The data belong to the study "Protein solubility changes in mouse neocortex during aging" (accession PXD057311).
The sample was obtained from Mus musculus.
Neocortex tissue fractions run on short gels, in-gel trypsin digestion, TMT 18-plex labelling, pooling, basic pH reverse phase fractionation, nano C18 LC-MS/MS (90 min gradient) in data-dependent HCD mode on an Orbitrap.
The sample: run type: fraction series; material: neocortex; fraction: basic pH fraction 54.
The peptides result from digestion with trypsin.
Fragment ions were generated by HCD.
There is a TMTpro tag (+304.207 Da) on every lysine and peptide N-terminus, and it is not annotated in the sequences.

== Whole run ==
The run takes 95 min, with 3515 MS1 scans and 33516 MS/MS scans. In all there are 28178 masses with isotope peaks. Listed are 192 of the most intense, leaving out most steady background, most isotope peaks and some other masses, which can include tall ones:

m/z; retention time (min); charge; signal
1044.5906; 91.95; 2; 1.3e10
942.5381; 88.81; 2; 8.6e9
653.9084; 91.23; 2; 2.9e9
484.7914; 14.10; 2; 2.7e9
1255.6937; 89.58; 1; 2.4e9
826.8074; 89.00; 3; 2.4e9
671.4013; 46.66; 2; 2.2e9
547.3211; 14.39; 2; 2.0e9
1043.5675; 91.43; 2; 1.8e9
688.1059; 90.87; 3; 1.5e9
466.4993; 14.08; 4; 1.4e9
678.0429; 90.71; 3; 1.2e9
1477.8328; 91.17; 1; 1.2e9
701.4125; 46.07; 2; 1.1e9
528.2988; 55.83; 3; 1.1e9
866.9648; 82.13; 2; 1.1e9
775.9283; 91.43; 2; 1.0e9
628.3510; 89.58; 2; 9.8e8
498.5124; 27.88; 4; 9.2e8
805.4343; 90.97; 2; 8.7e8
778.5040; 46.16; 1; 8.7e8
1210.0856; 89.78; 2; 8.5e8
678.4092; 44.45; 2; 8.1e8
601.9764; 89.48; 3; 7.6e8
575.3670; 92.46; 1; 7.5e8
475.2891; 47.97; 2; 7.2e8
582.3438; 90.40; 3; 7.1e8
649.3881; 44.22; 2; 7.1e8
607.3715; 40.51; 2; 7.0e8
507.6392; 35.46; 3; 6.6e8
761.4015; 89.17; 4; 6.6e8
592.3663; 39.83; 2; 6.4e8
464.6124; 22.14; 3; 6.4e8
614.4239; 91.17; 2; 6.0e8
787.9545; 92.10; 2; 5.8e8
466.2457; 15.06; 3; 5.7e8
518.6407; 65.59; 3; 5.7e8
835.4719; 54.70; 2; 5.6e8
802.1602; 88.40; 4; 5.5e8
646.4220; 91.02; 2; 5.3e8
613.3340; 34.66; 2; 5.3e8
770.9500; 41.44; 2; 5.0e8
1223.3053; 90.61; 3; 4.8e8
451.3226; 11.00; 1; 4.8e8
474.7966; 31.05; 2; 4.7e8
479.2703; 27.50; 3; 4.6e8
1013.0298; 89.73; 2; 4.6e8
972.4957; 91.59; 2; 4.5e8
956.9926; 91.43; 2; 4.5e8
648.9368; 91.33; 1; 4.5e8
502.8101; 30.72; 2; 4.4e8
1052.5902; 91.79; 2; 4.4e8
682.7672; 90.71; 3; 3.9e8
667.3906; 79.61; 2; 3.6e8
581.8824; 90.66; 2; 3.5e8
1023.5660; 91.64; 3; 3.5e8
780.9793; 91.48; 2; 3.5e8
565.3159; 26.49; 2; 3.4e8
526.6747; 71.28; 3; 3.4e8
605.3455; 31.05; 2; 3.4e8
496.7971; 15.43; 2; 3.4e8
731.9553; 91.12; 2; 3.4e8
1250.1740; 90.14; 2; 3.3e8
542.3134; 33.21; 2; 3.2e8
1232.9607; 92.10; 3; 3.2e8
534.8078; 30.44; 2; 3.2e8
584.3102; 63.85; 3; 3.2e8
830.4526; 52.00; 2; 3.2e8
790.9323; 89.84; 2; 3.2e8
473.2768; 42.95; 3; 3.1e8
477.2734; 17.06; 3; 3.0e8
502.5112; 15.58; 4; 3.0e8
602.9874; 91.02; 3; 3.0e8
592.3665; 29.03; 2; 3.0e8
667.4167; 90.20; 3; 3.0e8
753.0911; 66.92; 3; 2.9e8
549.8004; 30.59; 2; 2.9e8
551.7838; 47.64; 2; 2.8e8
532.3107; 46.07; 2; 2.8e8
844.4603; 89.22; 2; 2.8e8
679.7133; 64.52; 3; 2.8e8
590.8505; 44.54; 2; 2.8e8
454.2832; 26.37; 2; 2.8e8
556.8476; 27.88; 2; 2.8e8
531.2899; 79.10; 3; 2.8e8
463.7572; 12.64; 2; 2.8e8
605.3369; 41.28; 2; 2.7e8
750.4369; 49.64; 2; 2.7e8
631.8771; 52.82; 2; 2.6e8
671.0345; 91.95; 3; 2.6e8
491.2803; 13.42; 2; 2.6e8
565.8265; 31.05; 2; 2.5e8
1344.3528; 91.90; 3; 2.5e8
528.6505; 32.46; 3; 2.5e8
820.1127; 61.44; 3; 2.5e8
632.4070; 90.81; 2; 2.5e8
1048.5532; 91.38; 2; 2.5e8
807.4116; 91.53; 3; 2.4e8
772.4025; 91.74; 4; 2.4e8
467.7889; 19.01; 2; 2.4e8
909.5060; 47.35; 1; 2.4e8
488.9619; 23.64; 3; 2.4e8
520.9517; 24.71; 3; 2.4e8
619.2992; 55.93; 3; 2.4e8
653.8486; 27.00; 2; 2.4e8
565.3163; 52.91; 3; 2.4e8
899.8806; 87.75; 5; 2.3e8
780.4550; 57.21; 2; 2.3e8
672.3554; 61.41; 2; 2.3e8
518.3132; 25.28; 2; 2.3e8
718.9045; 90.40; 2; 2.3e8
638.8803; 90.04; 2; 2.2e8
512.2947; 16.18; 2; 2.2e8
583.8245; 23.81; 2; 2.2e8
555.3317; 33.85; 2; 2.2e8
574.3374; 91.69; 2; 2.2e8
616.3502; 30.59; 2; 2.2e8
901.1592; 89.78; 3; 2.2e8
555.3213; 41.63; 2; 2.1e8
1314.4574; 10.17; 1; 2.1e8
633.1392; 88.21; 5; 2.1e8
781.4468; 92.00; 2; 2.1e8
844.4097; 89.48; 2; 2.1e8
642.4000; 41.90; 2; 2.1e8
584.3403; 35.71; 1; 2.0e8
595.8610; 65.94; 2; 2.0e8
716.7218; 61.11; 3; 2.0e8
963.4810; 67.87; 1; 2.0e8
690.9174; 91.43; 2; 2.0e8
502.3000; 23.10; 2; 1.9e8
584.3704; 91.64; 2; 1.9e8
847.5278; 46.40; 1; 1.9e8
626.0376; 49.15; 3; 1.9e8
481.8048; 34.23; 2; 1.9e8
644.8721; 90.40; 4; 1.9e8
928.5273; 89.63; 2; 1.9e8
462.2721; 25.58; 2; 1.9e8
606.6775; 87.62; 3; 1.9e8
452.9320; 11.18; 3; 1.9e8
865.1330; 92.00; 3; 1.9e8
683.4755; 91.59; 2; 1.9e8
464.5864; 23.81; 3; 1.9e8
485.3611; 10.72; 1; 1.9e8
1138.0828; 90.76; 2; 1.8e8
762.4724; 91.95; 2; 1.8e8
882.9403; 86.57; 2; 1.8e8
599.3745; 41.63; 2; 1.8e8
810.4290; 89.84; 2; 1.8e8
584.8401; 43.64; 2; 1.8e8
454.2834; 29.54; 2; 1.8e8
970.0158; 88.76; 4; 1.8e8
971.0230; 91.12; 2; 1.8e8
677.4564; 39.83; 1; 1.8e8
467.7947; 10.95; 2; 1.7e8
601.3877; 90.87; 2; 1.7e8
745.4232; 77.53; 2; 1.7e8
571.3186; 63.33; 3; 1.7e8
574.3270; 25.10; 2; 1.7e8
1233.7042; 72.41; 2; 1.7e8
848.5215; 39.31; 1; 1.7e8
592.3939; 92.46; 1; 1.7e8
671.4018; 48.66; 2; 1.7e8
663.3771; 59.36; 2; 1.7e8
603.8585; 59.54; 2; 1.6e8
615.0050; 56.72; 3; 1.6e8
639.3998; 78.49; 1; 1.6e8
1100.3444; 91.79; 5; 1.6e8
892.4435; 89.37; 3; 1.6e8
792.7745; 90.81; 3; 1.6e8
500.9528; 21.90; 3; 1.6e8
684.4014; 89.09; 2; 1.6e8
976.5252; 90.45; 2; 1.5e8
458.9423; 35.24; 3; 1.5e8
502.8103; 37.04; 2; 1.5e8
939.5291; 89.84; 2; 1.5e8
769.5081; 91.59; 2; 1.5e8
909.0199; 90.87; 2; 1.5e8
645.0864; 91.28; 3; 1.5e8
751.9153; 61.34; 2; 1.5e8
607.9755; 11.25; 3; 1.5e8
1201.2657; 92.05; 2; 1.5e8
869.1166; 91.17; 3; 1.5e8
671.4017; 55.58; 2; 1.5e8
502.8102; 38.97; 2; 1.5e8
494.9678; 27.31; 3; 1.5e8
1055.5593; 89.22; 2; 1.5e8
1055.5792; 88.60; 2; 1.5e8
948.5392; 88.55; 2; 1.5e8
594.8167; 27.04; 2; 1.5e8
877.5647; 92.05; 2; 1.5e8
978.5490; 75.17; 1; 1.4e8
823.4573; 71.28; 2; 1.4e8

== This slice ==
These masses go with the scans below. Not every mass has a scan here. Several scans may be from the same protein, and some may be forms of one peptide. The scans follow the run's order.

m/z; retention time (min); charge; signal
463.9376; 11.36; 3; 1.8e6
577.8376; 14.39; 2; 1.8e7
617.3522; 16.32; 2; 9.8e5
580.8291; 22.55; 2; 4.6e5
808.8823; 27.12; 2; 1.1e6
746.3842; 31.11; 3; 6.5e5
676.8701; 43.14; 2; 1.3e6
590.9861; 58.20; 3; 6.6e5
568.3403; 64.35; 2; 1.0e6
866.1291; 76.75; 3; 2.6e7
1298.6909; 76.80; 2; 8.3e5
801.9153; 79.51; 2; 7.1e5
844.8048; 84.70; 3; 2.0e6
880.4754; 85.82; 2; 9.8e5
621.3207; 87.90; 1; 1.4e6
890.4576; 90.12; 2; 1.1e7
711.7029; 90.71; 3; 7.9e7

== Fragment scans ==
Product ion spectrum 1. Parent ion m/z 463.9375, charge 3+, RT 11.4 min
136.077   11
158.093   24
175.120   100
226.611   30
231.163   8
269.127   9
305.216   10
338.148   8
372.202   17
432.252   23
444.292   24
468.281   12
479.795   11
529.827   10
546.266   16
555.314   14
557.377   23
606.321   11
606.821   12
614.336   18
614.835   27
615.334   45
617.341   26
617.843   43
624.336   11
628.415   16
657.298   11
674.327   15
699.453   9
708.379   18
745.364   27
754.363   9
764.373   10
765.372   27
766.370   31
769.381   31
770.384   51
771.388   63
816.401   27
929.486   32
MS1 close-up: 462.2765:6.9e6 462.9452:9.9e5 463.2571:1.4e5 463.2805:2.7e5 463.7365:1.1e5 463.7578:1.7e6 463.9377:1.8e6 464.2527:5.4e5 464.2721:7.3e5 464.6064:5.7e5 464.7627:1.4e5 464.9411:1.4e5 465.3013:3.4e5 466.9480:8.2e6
Peptide candidates:
* RLAAQNQER (99%)
Protein: cAMP-regulated phosphoprotein 21 (Arpp21, Q9DCB4)
Matched peaks:
158.093 → y1-NH3
175.120 → y1
231.163 → b1²⁺
305.216 → intact tag
479.795 → b6²⁺
546.266 → y4
557.377 → b2-NH3
628.415 → b3-NH3
657.298 → y5-NH3
674.327 → y5
699.453 → b4-NH3
745.364 → y6
816.401 → y7
929.486 → y8

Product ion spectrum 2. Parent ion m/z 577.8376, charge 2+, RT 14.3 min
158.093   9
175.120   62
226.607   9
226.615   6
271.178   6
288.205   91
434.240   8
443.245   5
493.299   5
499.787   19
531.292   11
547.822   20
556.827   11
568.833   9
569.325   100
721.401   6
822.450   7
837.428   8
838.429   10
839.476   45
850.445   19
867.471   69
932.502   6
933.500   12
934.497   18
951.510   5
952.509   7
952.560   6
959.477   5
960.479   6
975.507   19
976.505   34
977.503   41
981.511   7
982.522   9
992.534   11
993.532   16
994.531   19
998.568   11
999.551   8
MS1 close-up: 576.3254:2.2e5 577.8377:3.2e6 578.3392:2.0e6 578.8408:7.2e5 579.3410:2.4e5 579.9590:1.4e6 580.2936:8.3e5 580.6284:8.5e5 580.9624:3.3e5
Peptide candidates:
* YRGGEIR (90%)
Protein: Cytochrome b-c1 complex subunit 2, mitochondrial (Uqcrc2, Q9DB77)
Matched peaks:
158.093 → y1-NH3
175.120 → y1
271.178 → y2-NH3
288.205 → y2
434.240 → b5²⁺
531.292 → y5
568.833 → parent-H2O²⁺
569.325 → parent-NH3²⁺
721.401 → b4-NH3
839.476 → a5
850.445 → b5-NH3
867.471 → b5

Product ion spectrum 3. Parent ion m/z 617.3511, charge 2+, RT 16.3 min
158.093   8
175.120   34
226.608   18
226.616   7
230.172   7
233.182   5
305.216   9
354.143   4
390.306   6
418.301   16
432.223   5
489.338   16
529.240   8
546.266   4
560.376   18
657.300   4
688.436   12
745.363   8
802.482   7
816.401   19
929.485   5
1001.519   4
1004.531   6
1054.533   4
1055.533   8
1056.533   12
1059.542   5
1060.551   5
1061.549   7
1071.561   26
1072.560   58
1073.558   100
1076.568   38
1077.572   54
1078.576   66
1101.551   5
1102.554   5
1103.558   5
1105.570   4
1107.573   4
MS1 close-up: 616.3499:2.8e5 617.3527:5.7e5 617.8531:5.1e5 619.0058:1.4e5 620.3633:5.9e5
Relative to scan 1, the neutral mass is about 156.10 Da lighter. Shared peaks include that scan's y1, y4, y6 and y7.
Peptide candidates:
* LAAQNQER (99%)
Protein: cAMP-regulated phosphoprotein 21 (Arpp21, Q9DCB4)
Matched peaks:
158.093 → y1-NH3
175.120 → y1
305.216 → intact tag
390.306 → a1
418.301 → b1
432.223 → y3
489.338 → b2
529.240 → y4-NH3
546.266 → y4
560.376 → b3
657.300 → y5-NH3
688.436 → b4
745.363 → y6
802.482 → b5
816.401 → y7

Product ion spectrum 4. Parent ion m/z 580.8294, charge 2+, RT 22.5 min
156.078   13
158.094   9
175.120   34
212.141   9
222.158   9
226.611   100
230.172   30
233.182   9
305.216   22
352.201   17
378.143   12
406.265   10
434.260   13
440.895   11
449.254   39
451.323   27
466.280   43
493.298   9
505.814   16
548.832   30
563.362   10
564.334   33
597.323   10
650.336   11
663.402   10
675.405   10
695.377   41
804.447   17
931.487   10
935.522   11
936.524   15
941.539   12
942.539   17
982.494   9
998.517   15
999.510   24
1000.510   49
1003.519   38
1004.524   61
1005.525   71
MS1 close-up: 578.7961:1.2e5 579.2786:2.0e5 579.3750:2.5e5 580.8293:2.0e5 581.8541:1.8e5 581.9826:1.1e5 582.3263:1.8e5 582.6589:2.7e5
Peptide candidates:
* STAMPPPR (98%)
Protein: Tyrosine-protein kinase ABL1 (Abl1, P00520)
Matched peaks:
158.094 → y1-NH3
175.120 → y1
305.216 → intact tag
352.201 → y3-NH3
449.254 → y4-NH3
466.280 → y4
493.298 → b2
564.334 → b3
597.323 → y5
695.377 → b4

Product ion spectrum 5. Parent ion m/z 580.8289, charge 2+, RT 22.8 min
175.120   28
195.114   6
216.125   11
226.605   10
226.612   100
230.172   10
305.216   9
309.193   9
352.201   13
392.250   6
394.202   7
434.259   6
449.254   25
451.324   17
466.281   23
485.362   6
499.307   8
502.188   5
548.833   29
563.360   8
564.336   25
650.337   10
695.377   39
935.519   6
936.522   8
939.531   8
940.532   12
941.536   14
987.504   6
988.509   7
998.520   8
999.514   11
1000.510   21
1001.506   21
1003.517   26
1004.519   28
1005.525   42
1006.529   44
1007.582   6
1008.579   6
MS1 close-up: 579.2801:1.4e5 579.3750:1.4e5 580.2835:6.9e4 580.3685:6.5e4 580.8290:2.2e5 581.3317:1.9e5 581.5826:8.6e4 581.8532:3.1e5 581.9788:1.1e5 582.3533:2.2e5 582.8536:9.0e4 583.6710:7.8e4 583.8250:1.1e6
Same precursor as scan 4 and at about the same time. Recurring here: that scan's b3, b4, y1 and y4.
Peptide candidates:
* STAMPPPR (98%)
Protein: Tyrosine-protein kinase ABL1 (Abl1, P00520)
Matched peaks:
175.120 → y1
305.216 → intact tag
352.201 → y3-NH3
392.250 → b1
449.254 → y4-NH3
466.281 → y4
564.336 → b3
695.377 → b4

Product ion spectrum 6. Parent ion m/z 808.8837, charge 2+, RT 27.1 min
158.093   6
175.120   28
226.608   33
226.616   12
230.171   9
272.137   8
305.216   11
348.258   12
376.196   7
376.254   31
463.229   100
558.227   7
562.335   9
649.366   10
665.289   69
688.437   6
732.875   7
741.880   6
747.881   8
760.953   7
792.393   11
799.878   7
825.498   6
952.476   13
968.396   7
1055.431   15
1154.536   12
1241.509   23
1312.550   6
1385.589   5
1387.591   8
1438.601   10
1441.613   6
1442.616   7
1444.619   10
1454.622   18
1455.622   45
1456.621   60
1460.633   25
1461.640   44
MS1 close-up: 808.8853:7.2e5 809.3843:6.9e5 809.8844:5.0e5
Peptide candidates:
* AWSSTDSDSSNR (99%)
Protein: cAMP-regulated phosphoprotein 21 (Arpp21, Q9DCB4)
Matched peaks:
158.093 → y1-NH3
175.120 → y1
272.137 → y2-NH3
305.216 → intact tag
348.258 → a1
376.196 → y3
376.254 → b1
463.229 → y4
562.335 → b2
649.366 → b3
665.289 → y6
799.878 → parent-H2O²⁺
952.476 → b6
968.396 → y9
1055.431 → y10
1154.536 → b8
1241.509 → y11

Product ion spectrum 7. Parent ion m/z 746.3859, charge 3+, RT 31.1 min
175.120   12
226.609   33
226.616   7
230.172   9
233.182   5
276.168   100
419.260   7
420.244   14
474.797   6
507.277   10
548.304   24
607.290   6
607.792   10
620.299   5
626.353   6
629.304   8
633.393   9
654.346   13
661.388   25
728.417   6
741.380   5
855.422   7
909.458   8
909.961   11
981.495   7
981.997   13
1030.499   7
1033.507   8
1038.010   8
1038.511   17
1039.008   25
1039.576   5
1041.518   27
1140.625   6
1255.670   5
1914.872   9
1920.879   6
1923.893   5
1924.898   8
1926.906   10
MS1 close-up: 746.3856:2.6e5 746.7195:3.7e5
Peptide candidates:
* DSFSNQNTESKDTR (99%)
Protein: Rho GTPase-activating protein 7 (Dlc1, Q9R0Z9)
Matched peaks:
175.120 → y1
276.168 → y2
420.244 → b1
507.277 → b2
626.353 → a3
654.346 → b3
741.380 → b4
855.422 → b5
909.458 → y13²⁺
909.961 → y13²⁺ M+1
981.495 → b12²⁺
981.997 → b12²⁺ M+1
1039.576 → y6
1140.625 → y7

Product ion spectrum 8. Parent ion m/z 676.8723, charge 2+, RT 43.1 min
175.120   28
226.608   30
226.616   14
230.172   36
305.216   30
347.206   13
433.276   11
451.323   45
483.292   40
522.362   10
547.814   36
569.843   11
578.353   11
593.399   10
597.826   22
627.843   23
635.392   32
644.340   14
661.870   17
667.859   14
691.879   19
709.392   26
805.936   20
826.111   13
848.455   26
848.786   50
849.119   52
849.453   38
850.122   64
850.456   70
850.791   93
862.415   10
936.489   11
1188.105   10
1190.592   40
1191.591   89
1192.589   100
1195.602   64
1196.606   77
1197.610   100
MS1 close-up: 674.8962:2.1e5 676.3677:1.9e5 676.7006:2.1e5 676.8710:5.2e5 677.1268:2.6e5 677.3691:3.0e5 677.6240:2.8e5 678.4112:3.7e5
Peptide candidates:
* SVSMPAETAR (90%)
Protein: Inactive rhomboid protein 1 (Rhbdf1, Q6PIX5)
Matched peaks:
175.120 → y1
305.216 → intact tag
347.206 → y3
578.353 → b3
644.340 → y6
667.859 → parent-H2O²⁺
709.392 → b4
862.415 → y8

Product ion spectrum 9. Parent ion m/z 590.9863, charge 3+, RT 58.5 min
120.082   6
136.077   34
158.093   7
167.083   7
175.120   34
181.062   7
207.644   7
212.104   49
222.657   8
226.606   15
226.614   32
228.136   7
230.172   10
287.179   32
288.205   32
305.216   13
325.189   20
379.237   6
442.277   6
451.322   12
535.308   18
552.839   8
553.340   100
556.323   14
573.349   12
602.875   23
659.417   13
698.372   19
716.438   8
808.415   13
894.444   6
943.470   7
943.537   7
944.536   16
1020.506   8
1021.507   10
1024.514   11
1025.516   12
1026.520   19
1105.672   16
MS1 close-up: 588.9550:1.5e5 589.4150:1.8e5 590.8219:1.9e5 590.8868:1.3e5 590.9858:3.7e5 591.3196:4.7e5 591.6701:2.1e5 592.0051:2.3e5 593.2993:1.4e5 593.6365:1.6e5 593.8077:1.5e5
Peptide candidates:
* TEYLSNADERLR (99%)
Protein: Cytoplasmic dynein 1 heavy chain 1 (Dync1h1, Q9JHU4)
Matched peaks:
136.077 → imm(Y)
158.093 → y1-NH3
175.120 → y1
222.657 → y3²⁺
287.179 → y4²⁺
288.205 → y2
305.216 → intact tag
535.308 → b2
556.323 → y4-NH3
573.349 → y4
698.372 → b3
943.470 → y8-NH3

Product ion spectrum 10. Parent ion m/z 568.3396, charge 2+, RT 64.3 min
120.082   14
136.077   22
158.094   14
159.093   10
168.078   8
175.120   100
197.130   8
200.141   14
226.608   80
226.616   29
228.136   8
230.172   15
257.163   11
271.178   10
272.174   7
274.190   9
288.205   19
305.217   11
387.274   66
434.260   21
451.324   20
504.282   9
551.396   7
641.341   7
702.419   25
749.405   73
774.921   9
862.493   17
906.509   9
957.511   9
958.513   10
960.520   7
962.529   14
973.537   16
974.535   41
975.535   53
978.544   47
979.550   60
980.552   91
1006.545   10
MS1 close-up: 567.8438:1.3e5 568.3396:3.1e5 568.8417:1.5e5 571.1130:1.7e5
Peptide candidates:
* EISDIVR (90%)
Protein: Tyrosine-protein kinase ABL1 (Abl1, P00520)
Matched peaks:
158.094 → y1-NH3
175.120 → y1
257.163 → y2-NH3
274.190 → y2
305.217 → intact tag
387.274 → y3
434.260 → b1
702.419 → y6
749.405 → b4
862.493 → b5

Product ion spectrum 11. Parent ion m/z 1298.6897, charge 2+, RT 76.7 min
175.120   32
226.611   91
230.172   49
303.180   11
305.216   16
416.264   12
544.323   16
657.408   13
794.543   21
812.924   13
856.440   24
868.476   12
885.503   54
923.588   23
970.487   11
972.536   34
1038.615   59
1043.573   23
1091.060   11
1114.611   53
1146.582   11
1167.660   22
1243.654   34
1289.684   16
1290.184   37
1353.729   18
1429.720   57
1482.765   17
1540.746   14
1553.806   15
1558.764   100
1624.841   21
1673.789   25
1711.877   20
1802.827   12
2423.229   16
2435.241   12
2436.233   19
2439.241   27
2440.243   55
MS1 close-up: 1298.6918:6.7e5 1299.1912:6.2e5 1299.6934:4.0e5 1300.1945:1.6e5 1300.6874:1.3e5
Peptide candidates:
* GKEDEGEEAASPMLQIQR (99%)
Protein: Cytoplasmic dynein 1 heavy chain 1 (Dync1h1, Q9JHU4)
Matched peaks:
175.120 → y1
303.180 → y2
305.216 → intact tag
416.264 → y3
544.323 → y4
657.408 → y5
794.543 → b2
812.924 → b10²⁺
856.440 → b11²⁺
868.476 → y7-NH3
885.503 → y7
923.588 → b3
970.487 → b13²⁺
972.536 → y8
1038.615 → b4
1043.573 → y9
1091.060 → b15²⁺
1114.611 → y10
1167.660 → b5
1243.654 → y11
1289.684 → parent-H2O²⁺
1290.184 → parent-NH3²⁺
1353.729 → b7
1429.720 → y13
1482.765 → b8
1540.746 → y14-H2O
1553.806 → b9
1558.764 → y14
1624.841 → b10
1673.789 → y15
1711.877 → b11
1802.827 → y16

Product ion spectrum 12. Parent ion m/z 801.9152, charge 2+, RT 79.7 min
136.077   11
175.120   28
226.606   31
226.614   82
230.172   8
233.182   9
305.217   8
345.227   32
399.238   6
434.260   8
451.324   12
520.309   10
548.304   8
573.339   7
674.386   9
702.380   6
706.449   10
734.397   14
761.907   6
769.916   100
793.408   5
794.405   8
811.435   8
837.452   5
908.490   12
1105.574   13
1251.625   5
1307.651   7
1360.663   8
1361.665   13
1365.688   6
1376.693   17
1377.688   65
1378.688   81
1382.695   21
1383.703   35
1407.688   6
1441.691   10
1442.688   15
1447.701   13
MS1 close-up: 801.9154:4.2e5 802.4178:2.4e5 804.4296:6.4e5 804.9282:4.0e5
Peptide candidates:
* ENM[+15.9949]AYTVEGIR (99%)
Protein: Cytochrome b-c1 complex subunit 2, mitochondrial (Uqcrc2, Q9DB77)
Matched peaks:
136.077 → imm(Y)
175.120 → y1
305.217 → intact tag
345.227 → y3
434.260 → b1
520.309 → a2
548.304 → b2
573.339 → y5
674.386 → y6
702.380 → b4-CH4SO
769.916 → parent-CH4SO²⁺
793.408 → parent-NH3²⁺
837.452 → y7
908.490 → y8
1105.574 → y10-CH4SO
1251.625 → b9-CH4SO

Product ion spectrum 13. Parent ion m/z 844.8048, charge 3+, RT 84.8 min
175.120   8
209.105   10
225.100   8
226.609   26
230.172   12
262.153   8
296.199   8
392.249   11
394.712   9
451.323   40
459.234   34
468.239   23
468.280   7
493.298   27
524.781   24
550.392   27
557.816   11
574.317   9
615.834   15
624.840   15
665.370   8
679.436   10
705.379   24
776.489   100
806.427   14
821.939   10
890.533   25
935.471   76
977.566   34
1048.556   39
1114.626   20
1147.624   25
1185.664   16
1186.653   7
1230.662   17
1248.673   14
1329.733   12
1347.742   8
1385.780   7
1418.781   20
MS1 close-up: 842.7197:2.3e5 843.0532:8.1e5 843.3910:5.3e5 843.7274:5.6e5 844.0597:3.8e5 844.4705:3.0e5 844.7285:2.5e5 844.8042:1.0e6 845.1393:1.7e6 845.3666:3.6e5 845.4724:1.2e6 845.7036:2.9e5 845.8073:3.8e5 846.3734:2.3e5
Peptide candidates:
* STPDTELVTVAHSNPEVK (99%)
Protein: Cyclin-dependent kinase 12 (Cdk12, Q14AX6)
Matched peaks:
209.105 → int AH
225.100 → int HS
392.249 → b1
451.323 → y1
493.298 → b2
550.392 → y2
557.816 → y7²⁺
679.436 → y3
705.379 → b4
776.489 → y4
806.427 → b5
821.939 → b13²⁺
890.533 → y5
935.471 → b6
977.566 → y6
1048.556 → b7
1114.626 → y7
1147.624 → b8
1185.664 → y8
1230.662 → b9-H2O
1248.673 → b9
1329.733 → b10-H2O
1347.742 → b10
1385.780 → y10
1418.781 → b11

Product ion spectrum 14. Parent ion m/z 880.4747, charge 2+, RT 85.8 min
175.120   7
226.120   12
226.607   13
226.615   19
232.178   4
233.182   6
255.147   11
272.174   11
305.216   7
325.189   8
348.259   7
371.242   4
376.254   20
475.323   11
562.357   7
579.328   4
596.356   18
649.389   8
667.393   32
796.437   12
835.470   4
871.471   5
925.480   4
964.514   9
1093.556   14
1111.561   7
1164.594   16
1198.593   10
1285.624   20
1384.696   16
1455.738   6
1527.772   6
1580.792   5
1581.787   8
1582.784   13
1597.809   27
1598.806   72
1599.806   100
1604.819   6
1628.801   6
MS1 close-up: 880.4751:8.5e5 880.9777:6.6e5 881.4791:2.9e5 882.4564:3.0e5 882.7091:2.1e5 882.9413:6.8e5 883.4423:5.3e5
Peptide candidates:
* AVSSWEEAPQVPR (99%)
Protein: Centrobin (Cntrob, Q8CB62)
Matched peaks:
175.120 → y1
226.120 → int PQ
255.147 → y2-NH3
272.174 → y2
305.216 → intact tag
325.189 → int PQV
348.259 → a1
371.242 → y3
376.254 → b1
475.323 → b2
562.357 → b3
579.328 → y5-NH3
596.356 → y5
649.389 → b4
667.393 → y6
796.437 → y7
835.470 → b5
871.471 → parent-H2O²⁺
925.480 → y8
964.514 → b6
1093.556 → b7
1111.561 → y9
1164.594 → b8
1198.593 → y10
1285.624 → y11
1384.696 → y12

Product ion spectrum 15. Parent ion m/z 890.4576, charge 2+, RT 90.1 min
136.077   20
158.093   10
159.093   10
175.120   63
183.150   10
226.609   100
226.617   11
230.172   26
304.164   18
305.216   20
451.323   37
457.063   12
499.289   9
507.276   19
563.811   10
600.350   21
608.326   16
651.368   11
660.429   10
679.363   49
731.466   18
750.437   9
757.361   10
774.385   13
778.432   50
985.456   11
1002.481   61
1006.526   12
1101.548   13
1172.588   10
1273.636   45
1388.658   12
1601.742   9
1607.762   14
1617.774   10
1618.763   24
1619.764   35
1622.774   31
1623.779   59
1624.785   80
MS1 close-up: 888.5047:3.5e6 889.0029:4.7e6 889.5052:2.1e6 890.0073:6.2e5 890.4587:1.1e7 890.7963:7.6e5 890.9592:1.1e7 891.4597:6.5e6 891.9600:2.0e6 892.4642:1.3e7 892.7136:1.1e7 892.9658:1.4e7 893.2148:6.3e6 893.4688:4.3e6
Peptide candidates:
* SDTAVPMPLMEER (99%)
Protein: Queuosine 5'-phosphate N-glycosylase/hydrolase (QNG1, G3X8U3)
Matched peaks:
158.093 → y1-NH3
175.120 → y1
304.164 → y2
305.216 → intact tag
507.276 → b2
608.326 → b3
651.368 → a4
679.363 → b4
750.437 → a5
757.361 → y6-NH3
774.385 → y6
778.432 → b5
985.456 → y8-NH3
1002.481 → y8
1006.526 → b7
1101.548 → y9
1172.588 → y10
1273.636 → y11
1388.658 → y12

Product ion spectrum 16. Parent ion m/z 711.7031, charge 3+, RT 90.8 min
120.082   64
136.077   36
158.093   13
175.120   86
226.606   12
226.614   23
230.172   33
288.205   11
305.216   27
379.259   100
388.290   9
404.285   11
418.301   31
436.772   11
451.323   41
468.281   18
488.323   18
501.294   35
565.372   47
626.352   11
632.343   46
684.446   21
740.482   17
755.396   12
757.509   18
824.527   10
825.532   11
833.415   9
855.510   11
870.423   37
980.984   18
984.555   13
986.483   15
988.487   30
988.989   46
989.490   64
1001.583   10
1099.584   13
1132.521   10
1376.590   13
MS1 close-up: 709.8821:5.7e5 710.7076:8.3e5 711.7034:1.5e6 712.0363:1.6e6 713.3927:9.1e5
Peptide candidates:
* YTGEDFDEDLRTVLR (99%)
Protein: Cytoplasmic dynein 1 heavy chain 1 (Dync1h1, Q9JHU4)
Matched peaks:
120.082 → imm(F)
136.077 → imm(Y)
158.093 → y1-NH3
175.120 → y1
288.205 → y2
305.216 → intact tag
379.259 → y6²⁺
436.772 → y7²⁺
468.281 → b1
488.323 → y4
501.294 → y8²⁺
626.352 → b3
632.343 → y10²⁺
740.482 → y6-NH3
755.396 → b4
757.509 → y6
833.415 → y14²⁺
855.510 → y7-NH3
870.423 → b5
984.555 → y8-NH3
1001.583 → y8
1099.584 → y9-NH3
1132.521 → b7
1376.590 → b9

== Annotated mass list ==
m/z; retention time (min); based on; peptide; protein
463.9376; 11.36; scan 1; RLAAQNQER; Arpp21
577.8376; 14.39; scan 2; YRGGEIR; Uqcrc2
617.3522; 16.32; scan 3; LAAQNQER; Arpp21
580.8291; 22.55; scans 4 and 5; STAMPPPR; Abl1
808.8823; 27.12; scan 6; AWSSTDSDSSNR; Arpp21
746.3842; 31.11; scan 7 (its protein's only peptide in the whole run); DSFSNQNTESKDTR; Dlc1 (rests on one peptide)
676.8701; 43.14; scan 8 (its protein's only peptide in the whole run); SVSMPAETAR; Rhbdf1 (rests on one peptide)
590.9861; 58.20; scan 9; TEYLSNADERLR; Dync1h1
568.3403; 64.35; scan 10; EISDIVR; Abl1
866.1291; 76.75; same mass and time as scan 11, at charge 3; GKEDEGEEAASPMLQIQR; Dync1h1
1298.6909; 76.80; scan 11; GKEDEGEEAASPMLQIQR; Dync1h1
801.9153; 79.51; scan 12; ENM[+15.9949]AYTVEGIR; Uqcrc2
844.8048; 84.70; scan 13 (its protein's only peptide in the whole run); STPDTELVTVAHSNPEVK; Cdk12 (rests on one peptide)
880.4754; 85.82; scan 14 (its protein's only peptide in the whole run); AVSSWEEAPQVPR; Cntrob (rests on one peptide)
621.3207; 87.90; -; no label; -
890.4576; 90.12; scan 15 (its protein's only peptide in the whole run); SDTAVPMPLMEER; QNG1 (rests on one peptide)
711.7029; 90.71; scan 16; YTGEDFDEDLRTVLR; Dync1h1

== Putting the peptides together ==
- Scans 1, 3 and 6: 3 peptides of cAMP-regulated phosphoprotein 21 (Arpp21, Q9DCB4). These scans cover residues 44-52 and 359-370 of its 807 residues.
- Scans 2 and 12: 2 peptides of Cytochrome b-c1 complex subunit 2, mitochondrial (Uqcrc2, Q9DB77). These scans cover residues 117-127 and 253-259 of its 453 residues.
- Scans 4, 5 and 10: 2 peptides of Tyrosine-protein kinase ABL1 (Abl1, P00520). These scans cover residues 777-784 and 1116-1122 of its 1123 residues.
- Scans 9, 11 and 16: 3 peptides of Cytoplasmic dynein 1 heavy chain 1 (Dync1h1, Q9JHU4). These scans cover residues 2398-2415, 2965-2979 and 3548-3559 of its 4644 residues.